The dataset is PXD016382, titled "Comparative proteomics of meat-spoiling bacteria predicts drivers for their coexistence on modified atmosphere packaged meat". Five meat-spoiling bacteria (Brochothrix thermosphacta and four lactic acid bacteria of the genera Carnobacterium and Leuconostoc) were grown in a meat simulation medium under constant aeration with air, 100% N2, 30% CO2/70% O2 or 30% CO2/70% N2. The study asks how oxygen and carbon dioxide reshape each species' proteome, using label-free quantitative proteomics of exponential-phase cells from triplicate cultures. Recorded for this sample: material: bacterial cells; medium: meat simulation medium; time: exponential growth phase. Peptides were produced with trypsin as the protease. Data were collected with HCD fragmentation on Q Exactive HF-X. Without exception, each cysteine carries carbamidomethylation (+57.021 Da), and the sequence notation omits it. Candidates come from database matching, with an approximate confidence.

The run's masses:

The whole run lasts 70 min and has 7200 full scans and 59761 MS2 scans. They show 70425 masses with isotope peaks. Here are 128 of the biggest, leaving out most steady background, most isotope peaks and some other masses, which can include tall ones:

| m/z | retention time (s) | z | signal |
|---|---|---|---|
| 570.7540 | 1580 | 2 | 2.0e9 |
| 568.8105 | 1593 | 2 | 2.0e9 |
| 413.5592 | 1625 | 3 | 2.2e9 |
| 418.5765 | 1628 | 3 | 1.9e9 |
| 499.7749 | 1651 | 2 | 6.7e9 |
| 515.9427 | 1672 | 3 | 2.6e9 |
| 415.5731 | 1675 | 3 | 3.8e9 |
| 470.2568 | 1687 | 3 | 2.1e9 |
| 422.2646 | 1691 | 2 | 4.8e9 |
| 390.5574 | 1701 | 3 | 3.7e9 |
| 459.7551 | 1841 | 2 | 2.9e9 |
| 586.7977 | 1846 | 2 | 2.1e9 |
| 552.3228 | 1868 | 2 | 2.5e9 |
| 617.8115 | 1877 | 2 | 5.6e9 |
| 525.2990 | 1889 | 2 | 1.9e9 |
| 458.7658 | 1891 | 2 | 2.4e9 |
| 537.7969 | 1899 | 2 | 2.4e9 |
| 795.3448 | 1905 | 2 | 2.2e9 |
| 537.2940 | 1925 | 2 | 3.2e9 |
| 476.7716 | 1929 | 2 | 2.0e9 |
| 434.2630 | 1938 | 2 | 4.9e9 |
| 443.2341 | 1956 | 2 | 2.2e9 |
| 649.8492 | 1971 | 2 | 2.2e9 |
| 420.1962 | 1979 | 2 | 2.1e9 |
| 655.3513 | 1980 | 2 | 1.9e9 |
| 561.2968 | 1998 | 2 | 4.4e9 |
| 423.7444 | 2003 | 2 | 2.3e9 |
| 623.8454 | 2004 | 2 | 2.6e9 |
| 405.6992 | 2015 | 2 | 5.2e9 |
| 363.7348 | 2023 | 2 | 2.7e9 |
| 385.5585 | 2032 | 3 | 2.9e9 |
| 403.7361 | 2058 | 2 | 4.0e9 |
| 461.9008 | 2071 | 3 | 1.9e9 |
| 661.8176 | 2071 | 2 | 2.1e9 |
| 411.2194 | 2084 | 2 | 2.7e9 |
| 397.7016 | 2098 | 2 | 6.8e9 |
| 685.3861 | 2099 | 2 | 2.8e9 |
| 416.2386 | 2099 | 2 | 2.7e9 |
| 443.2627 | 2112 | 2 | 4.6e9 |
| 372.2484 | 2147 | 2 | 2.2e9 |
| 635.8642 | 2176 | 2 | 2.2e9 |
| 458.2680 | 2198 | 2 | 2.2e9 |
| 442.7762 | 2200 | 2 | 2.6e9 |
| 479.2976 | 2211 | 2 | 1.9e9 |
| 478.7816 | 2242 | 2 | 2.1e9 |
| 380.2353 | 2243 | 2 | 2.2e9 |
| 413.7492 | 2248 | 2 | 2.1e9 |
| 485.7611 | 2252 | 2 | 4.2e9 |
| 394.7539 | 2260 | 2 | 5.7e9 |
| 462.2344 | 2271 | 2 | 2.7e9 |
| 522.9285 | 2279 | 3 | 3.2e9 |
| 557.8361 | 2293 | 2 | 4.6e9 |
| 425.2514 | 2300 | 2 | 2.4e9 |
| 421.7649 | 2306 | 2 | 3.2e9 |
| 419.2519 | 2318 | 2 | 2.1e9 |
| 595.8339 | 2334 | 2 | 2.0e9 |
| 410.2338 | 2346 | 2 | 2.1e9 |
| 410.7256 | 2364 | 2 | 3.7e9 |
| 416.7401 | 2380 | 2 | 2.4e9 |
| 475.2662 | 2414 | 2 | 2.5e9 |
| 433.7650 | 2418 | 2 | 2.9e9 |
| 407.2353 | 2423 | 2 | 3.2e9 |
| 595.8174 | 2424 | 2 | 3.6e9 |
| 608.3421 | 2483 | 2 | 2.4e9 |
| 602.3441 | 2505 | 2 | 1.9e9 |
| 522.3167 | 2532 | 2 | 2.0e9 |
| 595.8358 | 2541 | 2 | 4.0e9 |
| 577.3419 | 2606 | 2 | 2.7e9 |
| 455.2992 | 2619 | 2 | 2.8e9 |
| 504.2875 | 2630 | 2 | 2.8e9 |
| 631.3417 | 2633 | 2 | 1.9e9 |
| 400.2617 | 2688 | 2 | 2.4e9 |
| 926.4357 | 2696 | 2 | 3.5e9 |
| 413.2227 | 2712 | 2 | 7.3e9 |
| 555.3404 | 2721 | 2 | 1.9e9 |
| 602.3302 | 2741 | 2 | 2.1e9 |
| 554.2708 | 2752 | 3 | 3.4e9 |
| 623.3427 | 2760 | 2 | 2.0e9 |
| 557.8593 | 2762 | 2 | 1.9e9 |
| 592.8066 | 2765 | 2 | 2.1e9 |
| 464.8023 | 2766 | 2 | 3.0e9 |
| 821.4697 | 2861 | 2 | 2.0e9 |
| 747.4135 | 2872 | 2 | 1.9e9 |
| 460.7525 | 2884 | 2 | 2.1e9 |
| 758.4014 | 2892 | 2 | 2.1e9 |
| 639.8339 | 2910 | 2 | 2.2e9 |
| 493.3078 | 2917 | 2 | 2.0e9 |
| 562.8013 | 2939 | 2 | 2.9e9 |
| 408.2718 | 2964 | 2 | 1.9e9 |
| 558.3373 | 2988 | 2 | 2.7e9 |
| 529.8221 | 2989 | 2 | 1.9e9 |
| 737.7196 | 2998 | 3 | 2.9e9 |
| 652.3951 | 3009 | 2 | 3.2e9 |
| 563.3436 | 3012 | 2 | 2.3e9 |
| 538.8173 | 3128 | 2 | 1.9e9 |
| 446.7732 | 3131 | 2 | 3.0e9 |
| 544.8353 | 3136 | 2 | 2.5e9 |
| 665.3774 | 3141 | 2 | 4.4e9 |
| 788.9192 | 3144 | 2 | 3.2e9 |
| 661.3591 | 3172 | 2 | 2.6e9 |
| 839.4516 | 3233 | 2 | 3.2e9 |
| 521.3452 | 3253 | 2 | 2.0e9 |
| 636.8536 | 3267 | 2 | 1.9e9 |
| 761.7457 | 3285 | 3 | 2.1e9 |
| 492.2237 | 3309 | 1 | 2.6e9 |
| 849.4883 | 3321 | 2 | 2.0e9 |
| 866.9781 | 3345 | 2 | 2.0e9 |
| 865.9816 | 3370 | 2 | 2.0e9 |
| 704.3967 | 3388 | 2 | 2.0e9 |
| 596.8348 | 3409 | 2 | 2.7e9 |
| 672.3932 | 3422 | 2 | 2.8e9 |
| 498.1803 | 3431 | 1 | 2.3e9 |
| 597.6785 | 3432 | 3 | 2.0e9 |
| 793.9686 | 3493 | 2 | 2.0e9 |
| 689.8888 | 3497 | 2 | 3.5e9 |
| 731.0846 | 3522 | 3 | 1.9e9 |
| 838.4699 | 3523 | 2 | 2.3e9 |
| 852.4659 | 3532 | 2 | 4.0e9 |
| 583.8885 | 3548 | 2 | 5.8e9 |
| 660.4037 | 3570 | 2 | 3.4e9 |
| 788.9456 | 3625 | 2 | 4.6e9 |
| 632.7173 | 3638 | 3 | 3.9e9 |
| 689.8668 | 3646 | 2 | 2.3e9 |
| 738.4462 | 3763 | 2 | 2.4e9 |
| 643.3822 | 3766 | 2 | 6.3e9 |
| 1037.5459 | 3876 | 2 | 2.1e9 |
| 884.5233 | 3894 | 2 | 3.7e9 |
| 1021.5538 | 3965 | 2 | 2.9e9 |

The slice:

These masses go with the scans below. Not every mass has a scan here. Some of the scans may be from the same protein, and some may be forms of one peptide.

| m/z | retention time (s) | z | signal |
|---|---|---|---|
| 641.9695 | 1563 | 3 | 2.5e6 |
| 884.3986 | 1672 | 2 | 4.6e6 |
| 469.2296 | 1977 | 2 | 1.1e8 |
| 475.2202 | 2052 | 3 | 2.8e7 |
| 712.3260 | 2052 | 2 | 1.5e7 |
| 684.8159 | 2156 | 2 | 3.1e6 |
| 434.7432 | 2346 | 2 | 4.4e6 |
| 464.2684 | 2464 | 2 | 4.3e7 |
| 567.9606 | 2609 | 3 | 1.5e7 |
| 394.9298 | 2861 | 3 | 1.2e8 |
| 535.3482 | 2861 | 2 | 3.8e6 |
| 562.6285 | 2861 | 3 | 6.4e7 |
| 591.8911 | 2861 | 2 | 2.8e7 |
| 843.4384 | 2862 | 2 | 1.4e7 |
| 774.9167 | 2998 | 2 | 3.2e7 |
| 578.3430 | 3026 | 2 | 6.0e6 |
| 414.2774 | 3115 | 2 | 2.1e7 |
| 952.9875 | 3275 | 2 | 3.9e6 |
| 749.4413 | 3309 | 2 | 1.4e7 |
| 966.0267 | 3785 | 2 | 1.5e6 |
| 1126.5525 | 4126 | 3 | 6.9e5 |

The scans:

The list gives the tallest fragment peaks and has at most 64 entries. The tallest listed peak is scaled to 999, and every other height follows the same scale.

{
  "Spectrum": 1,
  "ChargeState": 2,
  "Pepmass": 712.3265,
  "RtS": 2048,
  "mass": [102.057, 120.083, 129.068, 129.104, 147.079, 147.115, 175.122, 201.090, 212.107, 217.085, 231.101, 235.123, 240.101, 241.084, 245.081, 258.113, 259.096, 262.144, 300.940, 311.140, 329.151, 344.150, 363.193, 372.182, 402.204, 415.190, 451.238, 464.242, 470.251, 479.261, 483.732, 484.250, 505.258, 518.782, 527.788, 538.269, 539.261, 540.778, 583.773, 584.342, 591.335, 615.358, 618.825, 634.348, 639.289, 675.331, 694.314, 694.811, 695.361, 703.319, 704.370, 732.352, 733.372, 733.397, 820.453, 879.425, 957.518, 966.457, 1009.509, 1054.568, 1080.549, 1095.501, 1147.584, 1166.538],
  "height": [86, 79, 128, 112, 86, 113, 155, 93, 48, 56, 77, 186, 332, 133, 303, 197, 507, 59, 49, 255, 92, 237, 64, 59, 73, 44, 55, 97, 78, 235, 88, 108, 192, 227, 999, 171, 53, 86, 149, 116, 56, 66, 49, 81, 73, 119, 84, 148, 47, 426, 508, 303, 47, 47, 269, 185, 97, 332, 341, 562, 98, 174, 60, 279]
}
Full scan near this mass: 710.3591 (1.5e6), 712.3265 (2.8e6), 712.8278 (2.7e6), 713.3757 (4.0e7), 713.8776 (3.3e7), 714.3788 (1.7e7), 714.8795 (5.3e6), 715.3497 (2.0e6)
Fragment assignments: y1 175.12, y3 451.24, y4 538.27, y5 675.33, y6 732.35, y7 879.43, y8 966.46, y8²⁺ 483.73, y9 1095.50, y10 1166.54, y10²⁺ 583.77, b2 258.11, b3 329.15, y11-NH3²⁺ 639.29, b2-H2O 240.10, b2-NH3 241.08, b3-H2O 311.14, a1 102.06, p-H2O²⁺ 703.32, imm(F) 120.08
Top hit: EQAESFGHSFER, probability 99%
From: Endoribonuclease YbeY (rnrY, A0A1D2KAJ2)

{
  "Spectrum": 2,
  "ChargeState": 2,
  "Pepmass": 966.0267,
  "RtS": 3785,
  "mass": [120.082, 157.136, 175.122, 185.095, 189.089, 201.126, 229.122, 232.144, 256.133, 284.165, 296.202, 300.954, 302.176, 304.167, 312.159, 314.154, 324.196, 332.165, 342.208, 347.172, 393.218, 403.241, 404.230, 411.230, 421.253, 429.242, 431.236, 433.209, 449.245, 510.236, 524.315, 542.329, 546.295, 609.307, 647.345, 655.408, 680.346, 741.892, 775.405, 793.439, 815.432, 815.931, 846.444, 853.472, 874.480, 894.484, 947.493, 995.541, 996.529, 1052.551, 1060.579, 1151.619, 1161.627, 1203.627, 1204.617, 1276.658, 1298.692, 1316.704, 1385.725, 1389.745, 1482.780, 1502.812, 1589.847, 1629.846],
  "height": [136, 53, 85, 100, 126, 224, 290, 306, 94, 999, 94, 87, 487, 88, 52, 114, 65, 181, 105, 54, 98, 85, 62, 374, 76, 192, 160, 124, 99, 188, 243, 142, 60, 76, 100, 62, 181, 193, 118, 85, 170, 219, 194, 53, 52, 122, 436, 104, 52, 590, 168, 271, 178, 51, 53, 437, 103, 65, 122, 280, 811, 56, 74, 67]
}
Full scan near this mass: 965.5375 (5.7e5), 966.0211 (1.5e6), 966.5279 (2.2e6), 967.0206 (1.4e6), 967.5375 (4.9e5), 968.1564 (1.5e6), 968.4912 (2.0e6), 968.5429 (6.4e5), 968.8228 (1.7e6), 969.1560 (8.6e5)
Fragment assignments: y1 175.12, y2 304.17, y3 433.21, y4 546.30, y5 647.35, y6 775.41, y7 846.44, y8 947.49, y9 1060.58, y10 1161.63, y11 1276.66, y12 1389.75, y13 1502.81, y14 1589.85, b2 229.12, b3 342.21, b4 429.24, b5 542.33, b6 655.41, b3-H2O 324.20, b4-H2O 411.23, b5-H2O 524.32, b8-H2O 853.47, a2 201.13
Top hit: EVISLIDTITAQTIEER, probability 90%
From: Putative exopolyphosphatase, Ppx (BTBSAS_90033, A0A1D2K261)
Probable co-eluting peptide: STIFPSFVGTTIAVYDGR, charge 2, m/z 966.01; its peaks: b2 189.09, y2 232.14, b3 302.18, y3 347.17, b4 449.25, y4 510.24, y5 609.31, y6 680.35, y8 894.48, y10 1052.55, y11 1151.62, y12 1298.69, y13 1385.73, y14 1482.78, y15 1629.85

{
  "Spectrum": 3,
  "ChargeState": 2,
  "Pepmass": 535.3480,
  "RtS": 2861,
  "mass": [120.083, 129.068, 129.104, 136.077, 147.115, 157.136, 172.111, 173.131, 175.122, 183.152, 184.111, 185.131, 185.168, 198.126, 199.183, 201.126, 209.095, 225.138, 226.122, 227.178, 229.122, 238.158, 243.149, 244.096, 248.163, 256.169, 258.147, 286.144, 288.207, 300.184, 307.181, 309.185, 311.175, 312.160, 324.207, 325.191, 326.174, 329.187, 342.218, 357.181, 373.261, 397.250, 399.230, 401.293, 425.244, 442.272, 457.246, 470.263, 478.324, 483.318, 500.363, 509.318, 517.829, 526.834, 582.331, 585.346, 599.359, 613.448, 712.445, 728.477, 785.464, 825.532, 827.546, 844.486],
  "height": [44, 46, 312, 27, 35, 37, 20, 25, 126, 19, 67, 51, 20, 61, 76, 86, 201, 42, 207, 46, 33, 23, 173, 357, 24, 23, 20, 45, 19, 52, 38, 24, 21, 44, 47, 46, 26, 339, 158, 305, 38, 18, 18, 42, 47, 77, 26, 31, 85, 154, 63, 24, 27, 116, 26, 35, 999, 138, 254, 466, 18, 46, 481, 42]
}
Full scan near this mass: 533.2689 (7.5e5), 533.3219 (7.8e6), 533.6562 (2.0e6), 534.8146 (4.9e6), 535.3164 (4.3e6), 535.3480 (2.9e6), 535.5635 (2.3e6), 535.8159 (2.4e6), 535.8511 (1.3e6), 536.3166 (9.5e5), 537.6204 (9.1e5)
Fragment assignments: y1 175.12, y2 288.21, y3 401.29, y4 500.36, y5 613.45, y6 728.48, y7 827.55, y8²⁺ 478.32, b2 243.15, b3 342.22, b4 457.25, b2-H2O 225.14, b2-NH3 226.12, b3-H2O 324.21, b3-NH3 325.19, p-NH3²⁺ 526.83
Top hit: NKVDLVILR, probability 99%
From: Transcription antitermination protein NusB (nusB, A0A1D2K6T1)

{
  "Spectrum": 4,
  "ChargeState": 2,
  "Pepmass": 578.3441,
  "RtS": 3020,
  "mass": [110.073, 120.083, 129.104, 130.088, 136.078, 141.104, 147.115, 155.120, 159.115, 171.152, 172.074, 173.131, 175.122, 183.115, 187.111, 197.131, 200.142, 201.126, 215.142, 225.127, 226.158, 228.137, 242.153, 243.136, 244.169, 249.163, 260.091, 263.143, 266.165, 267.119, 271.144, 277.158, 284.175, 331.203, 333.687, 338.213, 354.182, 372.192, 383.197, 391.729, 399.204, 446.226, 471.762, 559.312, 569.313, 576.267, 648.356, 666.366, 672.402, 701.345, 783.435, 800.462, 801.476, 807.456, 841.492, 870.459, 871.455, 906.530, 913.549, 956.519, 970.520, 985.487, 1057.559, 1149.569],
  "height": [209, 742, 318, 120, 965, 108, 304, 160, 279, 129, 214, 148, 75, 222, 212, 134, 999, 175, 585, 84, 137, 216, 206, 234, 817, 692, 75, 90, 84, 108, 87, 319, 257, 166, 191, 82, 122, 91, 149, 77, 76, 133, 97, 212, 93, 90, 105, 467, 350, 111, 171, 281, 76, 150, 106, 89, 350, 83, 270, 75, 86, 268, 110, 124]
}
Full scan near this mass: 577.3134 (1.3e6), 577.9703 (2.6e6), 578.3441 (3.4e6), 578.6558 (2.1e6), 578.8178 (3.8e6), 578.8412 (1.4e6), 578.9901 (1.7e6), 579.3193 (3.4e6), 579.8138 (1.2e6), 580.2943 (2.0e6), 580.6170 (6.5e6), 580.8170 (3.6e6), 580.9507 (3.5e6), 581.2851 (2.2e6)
Fragment assignments: y1 147.12, y2 244.17, y3 331.20, y4 446.23, y5 559.31, y6 672.40, y7 800.46, y8 913.55, b2 243.14, y1-H2O 129.10, y1-NH3 130.09, y2-H2O 226.16, y7-NH3 783.44, y7-H2O²⁺ 391.73, b2-H2O 225.13, b3-H2O 338.21, a2 215.14
Top hit: EIIQLIDSPK, probability 99%
From: Putative exopolyphosphatase, Ppx (BTBSAS_90033, A0A1D2K261)
Probable co-eluting peptide: VSVGIM(ox)YMIK, charge 2, m/z 578.82; its peaks: b2 187.11, y5 701.35, y7 871.46, y8 970.52, y9 1057.56

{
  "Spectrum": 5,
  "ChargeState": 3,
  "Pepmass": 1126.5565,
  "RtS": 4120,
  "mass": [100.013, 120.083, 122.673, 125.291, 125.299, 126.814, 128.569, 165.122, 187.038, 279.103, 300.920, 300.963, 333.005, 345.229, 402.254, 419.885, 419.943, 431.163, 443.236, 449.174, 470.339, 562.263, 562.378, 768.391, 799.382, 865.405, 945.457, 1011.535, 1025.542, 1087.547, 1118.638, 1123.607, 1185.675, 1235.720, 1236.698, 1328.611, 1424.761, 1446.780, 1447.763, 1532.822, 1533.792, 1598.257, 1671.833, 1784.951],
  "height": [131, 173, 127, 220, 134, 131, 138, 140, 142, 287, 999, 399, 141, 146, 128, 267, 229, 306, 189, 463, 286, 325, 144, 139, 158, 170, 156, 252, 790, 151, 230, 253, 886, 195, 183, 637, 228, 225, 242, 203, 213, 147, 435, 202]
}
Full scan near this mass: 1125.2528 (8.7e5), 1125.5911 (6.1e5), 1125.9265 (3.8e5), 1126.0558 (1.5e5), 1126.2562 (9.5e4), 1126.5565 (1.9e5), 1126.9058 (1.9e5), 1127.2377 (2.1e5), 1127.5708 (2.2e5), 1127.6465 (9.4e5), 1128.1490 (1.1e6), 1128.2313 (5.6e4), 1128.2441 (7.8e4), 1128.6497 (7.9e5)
Fragment assignments: no ion series assigned
Top hit: no confident match

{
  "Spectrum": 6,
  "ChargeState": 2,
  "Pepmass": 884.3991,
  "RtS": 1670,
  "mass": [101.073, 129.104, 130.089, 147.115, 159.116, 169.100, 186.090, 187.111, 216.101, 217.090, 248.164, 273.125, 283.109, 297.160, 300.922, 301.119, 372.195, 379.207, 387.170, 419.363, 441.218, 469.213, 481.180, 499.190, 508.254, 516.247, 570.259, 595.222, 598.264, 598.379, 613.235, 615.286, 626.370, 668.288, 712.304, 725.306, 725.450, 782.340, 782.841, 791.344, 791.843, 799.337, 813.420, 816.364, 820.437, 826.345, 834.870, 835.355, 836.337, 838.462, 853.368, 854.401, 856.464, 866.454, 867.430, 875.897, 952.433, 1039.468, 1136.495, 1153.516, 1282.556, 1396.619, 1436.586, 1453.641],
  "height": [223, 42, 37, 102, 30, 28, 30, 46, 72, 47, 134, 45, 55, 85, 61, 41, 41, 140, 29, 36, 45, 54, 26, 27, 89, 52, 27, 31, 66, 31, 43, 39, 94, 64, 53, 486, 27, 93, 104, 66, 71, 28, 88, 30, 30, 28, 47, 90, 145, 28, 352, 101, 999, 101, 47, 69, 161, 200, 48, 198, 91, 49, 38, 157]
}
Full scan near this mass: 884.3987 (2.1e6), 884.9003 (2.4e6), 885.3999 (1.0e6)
Fragment assignments: y1 147.12, y2 248.16, y3 379.21, y4 508.25, y5 668.29, y6 725.31, y7 853.37, y8 952.43, y9 1039.47, y10 1153.52, y11 1282.56, y12 1396.62, y13 1453.64, y14²⁺ 791.34, y15²⁺ 834.87, b2 187.11, b4 372.20, b6 615.29, b8 816.36, y1-H2O 129.10, y1-NH3 130.09, y7-H2O 835.36, y7-NH3 836.34, y10-NH3 1136.50, y13-NH3 1436.59, y14-H2O²⁺ 782.34, y14-NH3²⁺ 782.84, y15-NH3²⁺ 826.35, b2-H2O 169.10, b3-H2O 297.16, b5-NH3 469.21, b6-NH3 598.26, b7-NH3 712.30, b8-NH3 799.34, a2 159.12, p-NH3²⁺ 875.90, int QG 186.09, int SQ 216.10, int SQG 273.13, int GNE-H2O 283.11, int GNE 301.12, int SQGN 387.17, imm(Q) 101.07, y14²⁺ M+1 791.84
Top hit: VSQGNENSVQGCEMTK, probability 99%
From: Putative exopolyphosphatase, Ppx (BTBSAS_90033, A0A1D2K261)

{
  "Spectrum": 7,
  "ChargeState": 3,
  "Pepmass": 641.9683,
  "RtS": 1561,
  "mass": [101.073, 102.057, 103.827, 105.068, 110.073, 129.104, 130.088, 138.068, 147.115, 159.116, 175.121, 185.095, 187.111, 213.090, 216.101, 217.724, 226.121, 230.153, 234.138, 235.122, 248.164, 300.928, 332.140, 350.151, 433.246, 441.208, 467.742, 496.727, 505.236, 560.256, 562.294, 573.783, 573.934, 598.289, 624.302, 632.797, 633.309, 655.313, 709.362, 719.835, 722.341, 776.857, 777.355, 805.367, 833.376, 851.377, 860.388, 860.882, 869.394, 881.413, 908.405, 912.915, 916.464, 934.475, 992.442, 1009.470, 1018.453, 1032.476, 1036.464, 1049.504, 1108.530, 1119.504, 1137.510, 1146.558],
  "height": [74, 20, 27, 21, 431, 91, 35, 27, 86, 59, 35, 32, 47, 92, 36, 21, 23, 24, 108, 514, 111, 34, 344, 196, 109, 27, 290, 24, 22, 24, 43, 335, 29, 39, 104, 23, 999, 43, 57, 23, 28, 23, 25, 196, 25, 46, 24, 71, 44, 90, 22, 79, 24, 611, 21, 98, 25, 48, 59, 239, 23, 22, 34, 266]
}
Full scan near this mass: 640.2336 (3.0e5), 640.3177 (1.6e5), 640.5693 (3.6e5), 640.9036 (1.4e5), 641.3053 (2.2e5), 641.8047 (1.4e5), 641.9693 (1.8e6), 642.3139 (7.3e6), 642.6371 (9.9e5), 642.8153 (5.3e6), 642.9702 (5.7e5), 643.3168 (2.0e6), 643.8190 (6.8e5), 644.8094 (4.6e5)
Relative to scan 6, this peptide measures about 156.10 Da heavier. Shared peaks include scan 6's b2. Moved by the same mass, divided by the ion's charge: scan 6's y6 to 881.41 (y7 here), y7 to 1009.47 (y8 here), y8 to 1108.53 (y9 here), y14²⁺ to 869.39 (y15²⁺ here), y15²⁺ to 912.92 (y16²⁺ here).
Fragment assignments: y1 175.12, y7 881.41, y7²⁺ 441.21, y8 1009.47, y8²⁺ 505.24, y9 1108.53, y10²⁺ 598.29, y11²⁺ 655.31, y12²⁺ 719.84, y13²⁺ 776.86, y14²⁺ 805.37, y15²⁺ 869.39, y16²⁺ 912.92, b2 187.11, y8-NH3 992.44, y8-NH3²⁺ 496.73, y15-H2O²⁺ 860.39, y15-NH3²⁺ 860.88, a2 159.12, imm(Q) 101.07, imm(E) 102.06, y13²⁺ M+1 777.36
Top hit: VSQGNENSVQGCEMTKR, probability 90%
From: Putative exopolyphosphatase, Ppx (BTBSAS_90033, A0A1D2K261)
Probable co-eluting peptide: HPDPQFEGQTK, charge 2, m/z 642.31; its peaks: y1 147.12, b2 235.12, y2 248.16, b3 350.15, y4 433.25, y5 562.29, y6 709.36, b7 851.38, b8 908.41, y8 934.48, b9 1036.46, y9 1049.50, b10 1137.51, y10 1146.56

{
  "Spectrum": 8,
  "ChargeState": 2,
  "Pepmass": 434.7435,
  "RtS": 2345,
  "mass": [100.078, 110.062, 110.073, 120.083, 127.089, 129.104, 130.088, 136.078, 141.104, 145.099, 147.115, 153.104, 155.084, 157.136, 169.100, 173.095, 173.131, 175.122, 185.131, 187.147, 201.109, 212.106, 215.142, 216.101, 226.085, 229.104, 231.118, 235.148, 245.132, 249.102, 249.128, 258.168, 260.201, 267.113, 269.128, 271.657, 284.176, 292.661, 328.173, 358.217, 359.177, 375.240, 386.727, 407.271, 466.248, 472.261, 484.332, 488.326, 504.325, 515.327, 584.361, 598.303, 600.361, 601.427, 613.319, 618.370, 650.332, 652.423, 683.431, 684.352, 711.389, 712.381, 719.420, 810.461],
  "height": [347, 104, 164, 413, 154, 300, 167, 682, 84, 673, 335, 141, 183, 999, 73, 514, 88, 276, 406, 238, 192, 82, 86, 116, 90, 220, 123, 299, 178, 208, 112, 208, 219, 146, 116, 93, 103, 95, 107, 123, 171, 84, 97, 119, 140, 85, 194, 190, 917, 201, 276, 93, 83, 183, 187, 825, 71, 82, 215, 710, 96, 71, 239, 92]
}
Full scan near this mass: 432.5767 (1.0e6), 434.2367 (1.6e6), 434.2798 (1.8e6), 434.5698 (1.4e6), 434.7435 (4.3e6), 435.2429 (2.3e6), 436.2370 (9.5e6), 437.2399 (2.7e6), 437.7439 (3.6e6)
Fragment assignments: y1 175.12, y3 466.25, y4 613.32, y5 684.35, b2 185.13, a2 157.14, imm(F) 120.08, imm(Y) 136.08
Top hit: AIAFYQR, probability 98%
From: GNAT family N-acetyltransferase (CNY62_00385, A0A1D2LYJ5)

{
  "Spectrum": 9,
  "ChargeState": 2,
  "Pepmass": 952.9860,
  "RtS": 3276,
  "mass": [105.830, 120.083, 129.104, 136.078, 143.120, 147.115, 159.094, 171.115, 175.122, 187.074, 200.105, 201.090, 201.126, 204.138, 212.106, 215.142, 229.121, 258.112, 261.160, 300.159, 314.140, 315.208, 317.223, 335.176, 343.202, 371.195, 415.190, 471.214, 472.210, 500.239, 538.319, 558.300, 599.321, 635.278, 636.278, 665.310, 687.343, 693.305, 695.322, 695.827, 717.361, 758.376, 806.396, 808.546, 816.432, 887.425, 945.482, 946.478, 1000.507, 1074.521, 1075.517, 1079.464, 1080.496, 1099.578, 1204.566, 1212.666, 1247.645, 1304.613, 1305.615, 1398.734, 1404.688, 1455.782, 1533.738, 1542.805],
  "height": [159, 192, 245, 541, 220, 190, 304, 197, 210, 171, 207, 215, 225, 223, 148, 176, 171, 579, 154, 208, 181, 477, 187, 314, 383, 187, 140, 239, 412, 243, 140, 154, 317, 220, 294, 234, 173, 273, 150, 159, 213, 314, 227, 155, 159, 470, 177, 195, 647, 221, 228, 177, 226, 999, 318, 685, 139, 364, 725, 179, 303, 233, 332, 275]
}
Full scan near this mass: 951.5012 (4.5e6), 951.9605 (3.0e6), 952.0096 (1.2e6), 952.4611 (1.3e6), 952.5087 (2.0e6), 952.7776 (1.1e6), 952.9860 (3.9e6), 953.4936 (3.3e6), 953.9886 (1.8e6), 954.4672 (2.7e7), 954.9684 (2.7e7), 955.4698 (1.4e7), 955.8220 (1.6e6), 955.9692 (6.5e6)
Fragment assignments: y1 147.12, y3 315.21, y5 558.30, y6 687.34, y7 758.38, y8 887.43, y9 1000.51, y10 1099.58, y11 1212.67, y12 1398.73, y13 1455.78, y14 1542.81, b3 200.11, b7 693.31, b8 806.40, y1-H2O 129.10, y2-NH3 201.13, a7 665.31, imm(Y) 136.08, imm(W) 159.09
Top hit: AAGYSGWIVIEAEQDPAK, probability 99%
From: Inosose dehydratase (iolE, A0A1D2KW87)
Probable co-eluting peptide: AEGIEVTEEEVNEEVAR, charge 2, m/z 951.96; its peaks: y1 175.12, b2 201.09, b3 258.11, b4 371.20, b5 500.24, y6 717.36, y7 816.43, y8 945.48, y9 1074.52, y11 1304.61

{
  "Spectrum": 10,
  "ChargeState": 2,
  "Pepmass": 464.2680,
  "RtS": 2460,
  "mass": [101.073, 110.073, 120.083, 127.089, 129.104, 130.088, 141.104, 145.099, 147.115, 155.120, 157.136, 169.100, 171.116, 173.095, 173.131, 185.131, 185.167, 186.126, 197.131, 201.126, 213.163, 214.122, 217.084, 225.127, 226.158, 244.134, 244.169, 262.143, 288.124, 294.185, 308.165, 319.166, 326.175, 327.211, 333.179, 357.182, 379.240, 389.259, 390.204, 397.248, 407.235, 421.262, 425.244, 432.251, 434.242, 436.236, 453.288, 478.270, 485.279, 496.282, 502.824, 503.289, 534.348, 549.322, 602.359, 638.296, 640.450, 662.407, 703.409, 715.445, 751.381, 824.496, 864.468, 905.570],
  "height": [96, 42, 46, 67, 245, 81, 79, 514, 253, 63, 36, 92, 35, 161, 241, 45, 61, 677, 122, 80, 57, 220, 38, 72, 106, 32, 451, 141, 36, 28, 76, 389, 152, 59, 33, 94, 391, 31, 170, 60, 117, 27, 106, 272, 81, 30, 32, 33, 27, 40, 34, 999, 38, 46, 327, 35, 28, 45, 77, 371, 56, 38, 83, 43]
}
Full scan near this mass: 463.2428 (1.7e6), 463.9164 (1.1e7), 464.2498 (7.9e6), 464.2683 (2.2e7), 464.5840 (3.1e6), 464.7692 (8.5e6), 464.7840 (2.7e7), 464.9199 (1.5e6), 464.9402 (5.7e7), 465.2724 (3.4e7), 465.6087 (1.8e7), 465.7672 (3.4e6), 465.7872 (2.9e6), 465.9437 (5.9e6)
Fragment assignments: y1 147.12, y4 503.29, y5 602.36, y6 703.41, b2 225.13, b3 326.18, b4 425.24, y1-H2O 129.10, y1-NH3 130.09, y4-H2O 485.28, b3-H2O 308.17, b4-H2O 407.24, a2 197.13, a4 397.25, int DQL 357.18, imm(Q) 101.07
Top hit: (pyro)-QLTVDQLK, probability 98%
From: Aminoacetone oxidase family FAD-binding enzyme (CKN69_01425, A0A7Z8D1X7, Carnobacterium divergens)

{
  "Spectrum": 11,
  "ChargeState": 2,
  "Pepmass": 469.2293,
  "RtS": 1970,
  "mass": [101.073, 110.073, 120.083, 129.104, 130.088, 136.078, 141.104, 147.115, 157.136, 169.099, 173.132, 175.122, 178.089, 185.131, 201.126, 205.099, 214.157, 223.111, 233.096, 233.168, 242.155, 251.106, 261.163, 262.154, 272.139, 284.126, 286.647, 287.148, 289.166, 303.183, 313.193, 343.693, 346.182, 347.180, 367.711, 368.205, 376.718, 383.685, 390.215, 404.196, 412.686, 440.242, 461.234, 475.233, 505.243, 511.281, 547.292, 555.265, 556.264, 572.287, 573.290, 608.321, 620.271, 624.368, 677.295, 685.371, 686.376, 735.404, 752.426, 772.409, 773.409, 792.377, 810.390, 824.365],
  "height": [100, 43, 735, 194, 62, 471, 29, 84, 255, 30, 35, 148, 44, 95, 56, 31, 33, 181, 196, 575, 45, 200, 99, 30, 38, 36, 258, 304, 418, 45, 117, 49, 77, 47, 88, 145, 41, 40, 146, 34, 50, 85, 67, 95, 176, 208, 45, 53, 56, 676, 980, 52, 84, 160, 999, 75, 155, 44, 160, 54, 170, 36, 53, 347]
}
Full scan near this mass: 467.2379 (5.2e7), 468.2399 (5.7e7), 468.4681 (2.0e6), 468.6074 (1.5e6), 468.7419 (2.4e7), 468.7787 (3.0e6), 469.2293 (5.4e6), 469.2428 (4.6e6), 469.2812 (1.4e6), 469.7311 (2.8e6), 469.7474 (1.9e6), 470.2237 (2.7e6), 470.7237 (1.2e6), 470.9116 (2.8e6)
Fragment assignments: y1 175.12, y2 262.15, y3 390.22, y4 505.24, y5 620.27, y6 677.30, y7 824.37, y7²⁺ 412.69, b2 261.16, a2 233.17, imm(Q) 101.07, imm(F) 120.08
Top hit: LFGDDQSR, probability 99%
From: Transcription antitermination protein NusB (nusB, A0A1D2K6T1)
Probable co-eluting peptide: YSLPADNR, charge 2, m/z 468.24; its peaks: b2 251.11, y2 289.17, y3 404.20, y4 475.23, y5 572.29, y6 685.37, y7 772.41

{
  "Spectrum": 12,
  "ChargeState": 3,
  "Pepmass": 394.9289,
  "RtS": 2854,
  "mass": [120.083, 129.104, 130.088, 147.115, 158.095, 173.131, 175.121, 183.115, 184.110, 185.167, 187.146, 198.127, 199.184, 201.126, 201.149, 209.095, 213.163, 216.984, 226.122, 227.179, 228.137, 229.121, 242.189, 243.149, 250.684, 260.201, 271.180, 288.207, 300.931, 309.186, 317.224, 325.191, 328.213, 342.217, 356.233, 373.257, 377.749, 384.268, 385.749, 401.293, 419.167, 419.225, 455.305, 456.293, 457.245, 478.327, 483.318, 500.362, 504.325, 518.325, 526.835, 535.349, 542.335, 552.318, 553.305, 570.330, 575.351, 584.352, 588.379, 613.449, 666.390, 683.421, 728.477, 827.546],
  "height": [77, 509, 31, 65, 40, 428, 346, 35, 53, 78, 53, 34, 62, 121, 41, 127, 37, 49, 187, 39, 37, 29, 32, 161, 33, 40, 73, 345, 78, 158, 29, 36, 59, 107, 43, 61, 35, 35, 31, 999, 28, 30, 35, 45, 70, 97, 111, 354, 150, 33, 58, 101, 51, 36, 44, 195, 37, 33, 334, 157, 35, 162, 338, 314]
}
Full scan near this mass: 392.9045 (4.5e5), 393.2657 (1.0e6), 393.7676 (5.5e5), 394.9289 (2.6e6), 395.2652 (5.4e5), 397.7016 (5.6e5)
Relative to scan 3, the neutral mass is about 113.08 Da heavier. The two peak together, so the shorter may have broken off the longer in the ion source. Shared peaks include scan 3's y1, y2, y3, y4, y5, y6, y7 and y8²⁺. Shifted by that mass: scan 3's b2 to 356.23 (b3 here), b3 to 455.31 (b4 here), b4 to 570.33 (b5 here).
Fragment assignments: y1 175.12, y2 288.21, y3 401.29, y3²⁺ 201.15, y4 500.36, y4²⁺ 250.68, y5 613.45, y6 728.48, y7 827.55, y8²⁺ 478.33, y9²⁺ 535.35, b2 228.14, b3 356.23, b4 455.31, b5 570.33, b6 683.42, b6²⁺ 342.22, y1-NH3 158.10, y2-NH3 271.18, y3-NH3 384.27, y9-NH3²⁺ 526.84, b5-H2O 552.32, b5-NH3 553.31, b6-NH3 666.39, a5 542.34, int LV-CO 185.17, int IL-CO 199.18, int DL-CO 201.13, int LV 213.16, int IL 227.18, int DL 229.12, int NK 243.15, int NKVD 457.25
Top hit: INKVDLVILR, probability 99%
From: Transcription antitermination protein NusB (nusB, A0A1D2K6T1)

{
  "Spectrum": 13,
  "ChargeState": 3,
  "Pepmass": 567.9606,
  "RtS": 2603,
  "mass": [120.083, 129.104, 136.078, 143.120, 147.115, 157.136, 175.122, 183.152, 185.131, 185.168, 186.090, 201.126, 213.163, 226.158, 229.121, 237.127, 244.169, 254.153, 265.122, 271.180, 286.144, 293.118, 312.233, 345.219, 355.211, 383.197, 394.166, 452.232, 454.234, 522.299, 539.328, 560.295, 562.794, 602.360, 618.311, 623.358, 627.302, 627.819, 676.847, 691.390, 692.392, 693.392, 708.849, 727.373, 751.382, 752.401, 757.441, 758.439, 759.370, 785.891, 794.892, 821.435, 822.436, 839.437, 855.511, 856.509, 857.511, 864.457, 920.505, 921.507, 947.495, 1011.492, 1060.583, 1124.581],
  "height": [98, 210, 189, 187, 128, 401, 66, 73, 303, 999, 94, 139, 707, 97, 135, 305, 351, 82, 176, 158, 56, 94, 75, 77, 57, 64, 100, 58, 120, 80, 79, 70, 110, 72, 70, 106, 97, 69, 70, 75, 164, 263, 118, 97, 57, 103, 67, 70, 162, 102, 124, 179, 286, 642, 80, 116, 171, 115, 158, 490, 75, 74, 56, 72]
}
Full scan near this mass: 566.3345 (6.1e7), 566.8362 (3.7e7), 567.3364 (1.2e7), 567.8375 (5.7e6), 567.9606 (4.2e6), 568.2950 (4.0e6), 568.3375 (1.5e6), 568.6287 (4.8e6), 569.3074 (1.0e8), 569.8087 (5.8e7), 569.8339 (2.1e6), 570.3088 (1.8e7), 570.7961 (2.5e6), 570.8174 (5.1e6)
Fragment assignments: y1 147.12, y2 244.17, y3 345.22, y5 602.36, y7 864.46, y8 1011.49, y9 1124.58, y9²⁺ 562.79, y11²⁺ 708.85, y12²⁺ 759.37, y13²⁺ 794.89, b2 185.13, y1-H2O 129.10, y2-H2O 226.16, y4-NH3²⁺ 229.12, y8-CH4SO 947.50, y9-CH4SO 1060.58, y10-H2O²⁺ 618.31, y11-CH4SO²⁺ 676.85, y12-CH4SO²⁺ 727.37, y13-H2O²⁺ 785.89, a2 157.14, int TYE 394.17, imm(F) 120.08, imm(Y) 136.08
Top hit: IATYELM(ox)FDKETPK, probability 99%
From: Transcription antitermination protein NusB (nusB, A0A1D2K6T1)

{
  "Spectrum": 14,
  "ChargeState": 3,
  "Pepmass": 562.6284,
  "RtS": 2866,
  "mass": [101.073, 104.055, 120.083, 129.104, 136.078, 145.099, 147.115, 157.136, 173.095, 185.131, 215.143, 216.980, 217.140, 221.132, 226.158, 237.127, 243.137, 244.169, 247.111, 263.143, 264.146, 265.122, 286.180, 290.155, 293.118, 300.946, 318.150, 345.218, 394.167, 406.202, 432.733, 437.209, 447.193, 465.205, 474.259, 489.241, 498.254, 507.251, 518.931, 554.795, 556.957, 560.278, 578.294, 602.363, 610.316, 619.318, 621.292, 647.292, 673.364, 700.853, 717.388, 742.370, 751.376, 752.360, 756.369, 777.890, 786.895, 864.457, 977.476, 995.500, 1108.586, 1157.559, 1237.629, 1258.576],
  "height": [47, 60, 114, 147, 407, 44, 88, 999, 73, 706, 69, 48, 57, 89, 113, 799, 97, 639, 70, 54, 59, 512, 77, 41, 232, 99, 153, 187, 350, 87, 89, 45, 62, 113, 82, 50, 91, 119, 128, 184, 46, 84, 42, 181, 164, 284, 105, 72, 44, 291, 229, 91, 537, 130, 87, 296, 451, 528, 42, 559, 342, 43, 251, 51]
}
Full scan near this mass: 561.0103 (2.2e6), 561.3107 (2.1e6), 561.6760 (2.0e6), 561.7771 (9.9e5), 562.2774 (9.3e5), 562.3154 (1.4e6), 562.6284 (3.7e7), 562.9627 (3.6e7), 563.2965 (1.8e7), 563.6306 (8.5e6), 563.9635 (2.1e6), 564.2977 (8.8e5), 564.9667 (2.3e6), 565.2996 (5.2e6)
Compared with scan 13, this peptide measures about 16.00 Da lighter. Shared peaks include scan 13's b2, y1, y2, y3, y5 and y7. Shifted by that mass, divided by the ion's charge: scan 13's y8 to 995.50, y9 to 1108.59, y9²⁺ to 554.80, y11²⁺ to 700.85, y12²⁺ to 751.38.
Fragment assignments: y1 147.12, y2 244.17, y3 345.22, y4 474.26, y5 602.36, y6 717.39, y7 864.46, y7²⁺ 432.73, y8 995.50, y8²⁺ 498.25, y9 1108.59, y9²⁺ 554.80, y10 1237.63, y10²⁺ 619.32, y11²⁺ 700.85, y12²⁺ 751.38, y13²⁺ 786.90, b2 185.13, b3 286.18, b5 578.29, y1-H2O 129.10, y2-H2O 226.16, y10-H2O²⁺ 610.32, y12-H2O²⁺ 742.37, y13-H2O²⁺ 777.89, b5-H2O 560.28, b6-H2O 673.36, a2 157.14, p-NH3³⁺ 556.96, int AT-CO 145.10, int AT 173.10, int EL-CO 215.14, int TY-CO 237.13, int EL 243.14, int TY-H2O 247.11, int TY 265.12, int YE 293.12, int TYE 394.17, int YEL 406.20, int ATYE 465.21, int TYEL 507.25, imm(M) 104.06, imm(F) 120.08, imm(Y) 136.08
Top hit: IATYELMFDKETPK, probability 99%
From: Transcription antitermination protein NusB (nusB, A0A1D2K6T1)

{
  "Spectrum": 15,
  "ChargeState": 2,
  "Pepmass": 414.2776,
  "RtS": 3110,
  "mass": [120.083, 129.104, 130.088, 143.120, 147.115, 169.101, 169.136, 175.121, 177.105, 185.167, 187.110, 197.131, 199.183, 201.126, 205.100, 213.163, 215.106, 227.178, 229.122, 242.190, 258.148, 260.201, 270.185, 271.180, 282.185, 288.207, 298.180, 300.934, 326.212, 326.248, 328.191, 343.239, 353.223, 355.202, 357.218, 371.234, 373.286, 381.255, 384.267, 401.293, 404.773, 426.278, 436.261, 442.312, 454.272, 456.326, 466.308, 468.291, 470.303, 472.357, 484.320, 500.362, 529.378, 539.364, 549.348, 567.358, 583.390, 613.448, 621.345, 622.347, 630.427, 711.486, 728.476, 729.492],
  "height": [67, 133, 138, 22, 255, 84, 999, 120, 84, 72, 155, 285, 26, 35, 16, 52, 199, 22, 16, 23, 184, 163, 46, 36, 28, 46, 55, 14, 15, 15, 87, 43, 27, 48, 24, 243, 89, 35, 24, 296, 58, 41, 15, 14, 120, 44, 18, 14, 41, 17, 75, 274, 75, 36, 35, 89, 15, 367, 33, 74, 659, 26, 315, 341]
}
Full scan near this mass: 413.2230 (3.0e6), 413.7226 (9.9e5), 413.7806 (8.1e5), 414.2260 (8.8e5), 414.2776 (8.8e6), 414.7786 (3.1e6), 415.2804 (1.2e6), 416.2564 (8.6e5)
Against scan 3, the neutral mass is about 242.14 Da lighter. The peaks in common include that scan's y1, y2, y3, y4, y5 and y6. Shifted by that mass: scan 3's b4 to 215.11 (b2 here).
Fragment assignments: y1 175.12, y2 288.21, y3 401.29, y4 500.36, y5 613.45, y6 728.48, b2 215.11, b3 328.19, y2-NH3 271.18, y3-NH3 384.27, a2 187.11, int LVI 326.25
Top hit: VDLVILR, probability 95%
From: Transcription antitermination protein NusB (nusB, A0A1D2K6T1)

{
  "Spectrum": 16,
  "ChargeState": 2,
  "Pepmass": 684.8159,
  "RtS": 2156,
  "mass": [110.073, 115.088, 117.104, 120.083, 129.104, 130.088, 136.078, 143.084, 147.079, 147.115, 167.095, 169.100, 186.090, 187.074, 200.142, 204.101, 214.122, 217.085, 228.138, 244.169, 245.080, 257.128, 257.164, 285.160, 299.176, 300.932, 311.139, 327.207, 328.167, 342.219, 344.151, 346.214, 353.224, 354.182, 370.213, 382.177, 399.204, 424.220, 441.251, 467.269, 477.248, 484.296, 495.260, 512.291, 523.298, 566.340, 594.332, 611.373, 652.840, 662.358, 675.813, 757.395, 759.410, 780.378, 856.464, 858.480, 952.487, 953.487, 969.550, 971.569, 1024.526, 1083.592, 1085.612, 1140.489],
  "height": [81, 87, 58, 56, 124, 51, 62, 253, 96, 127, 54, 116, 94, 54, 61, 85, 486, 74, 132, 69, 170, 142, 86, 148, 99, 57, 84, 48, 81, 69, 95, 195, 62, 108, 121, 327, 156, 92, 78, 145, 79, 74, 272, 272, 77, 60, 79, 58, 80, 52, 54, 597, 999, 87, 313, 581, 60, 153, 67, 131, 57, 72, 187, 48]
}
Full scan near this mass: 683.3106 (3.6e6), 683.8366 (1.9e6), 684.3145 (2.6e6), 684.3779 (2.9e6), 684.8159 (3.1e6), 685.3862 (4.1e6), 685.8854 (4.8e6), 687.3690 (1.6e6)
Fragment assignments: y1 147.12, y6 780.38, y1-NH3 130.09, y6-NH3²⁺ 382.18, imm(H) 110.07, imm(Y) 136.08
Top hit: ATDYHWTTNMK selected as M+1, probability 35%; or none of these, probability 65%
From: Putative exopolyphosphatase, Ppx (BTBSAS_90033, A0A1D2K261), if the peptide is right

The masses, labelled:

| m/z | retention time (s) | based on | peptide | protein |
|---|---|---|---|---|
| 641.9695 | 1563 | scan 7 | VSQGNENSVQGCEMTKR | Putative exopolyphosphatase, Ppx (A0A1D2K261) |
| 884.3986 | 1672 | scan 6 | VSQGNENSVQGCEMTK | Putative exopolyphosphatase, Ppx (A0A1D2K261) |
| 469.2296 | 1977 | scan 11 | LFGDDQSR | nusB |
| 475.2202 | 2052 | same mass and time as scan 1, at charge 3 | EQAESFGHSFER | rnrY |
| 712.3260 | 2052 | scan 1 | EQAESFGHSFER | rnrY |
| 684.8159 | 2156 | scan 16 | ATDYHWTTNMK selected as M+1 (only a guess) | Putative exopolyphosphatase, Ppx (A0A1D2K261), if the peptide is right |
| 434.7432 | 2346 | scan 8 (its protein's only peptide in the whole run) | AIAFYQR | GNAT family N-acetyltransferase (A0A1D2LYJ5) (rests on one peptide) |
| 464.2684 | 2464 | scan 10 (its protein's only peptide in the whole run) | (pyro)-QLTVDQLK | Aminoacetone oxidase family FAD-binding enzyme (A0A7Z8D1X7) (rests on one peptide) |
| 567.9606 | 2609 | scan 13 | IATYELM(ox)FDKETPK | nusB |
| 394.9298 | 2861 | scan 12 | INKVDLVILR | nusB |
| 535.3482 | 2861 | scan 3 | NKVDLVILR | nusB |
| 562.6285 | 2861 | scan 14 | IATYELMFDKETPK | nusB |
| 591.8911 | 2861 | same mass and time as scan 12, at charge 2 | INKVDLVILR | nusB |
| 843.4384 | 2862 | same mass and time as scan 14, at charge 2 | IATYELMFDKETPK | nusB |
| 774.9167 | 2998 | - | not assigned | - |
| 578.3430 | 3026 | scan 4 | EIIQLIDSPK | Putative exopolyphosphatase, Ppx (A0A1D2K261) |
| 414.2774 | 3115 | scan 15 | VDLVILR | nusB |
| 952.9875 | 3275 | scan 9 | AAGYSGWIVIEAEQDPAK | iolE |
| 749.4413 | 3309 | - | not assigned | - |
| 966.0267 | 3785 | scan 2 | EVISLIDTITAQTIEER | Putative exopolyphosphatase, Ppx (A0A1D2K261) |
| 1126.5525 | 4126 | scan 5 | not assigned | - |

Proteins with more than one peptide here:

- Scans 2, 4, 6 and 7: 4 peptides of Putative exopolyphosphatase, Ppx (BTBSAS_90033, A0A1D2K261). These scans cover residues 218-251 and 274-283 of its 303 residues. Scan 16 may belong here too.
- Scans 3, 11, 12, 13, 14 and 15: 5 peptides of Transcription antitermination protein NusB (nusB, A0A1D2K6T1). These scans cover residues 70-93 and 106-113 of its 127 residues.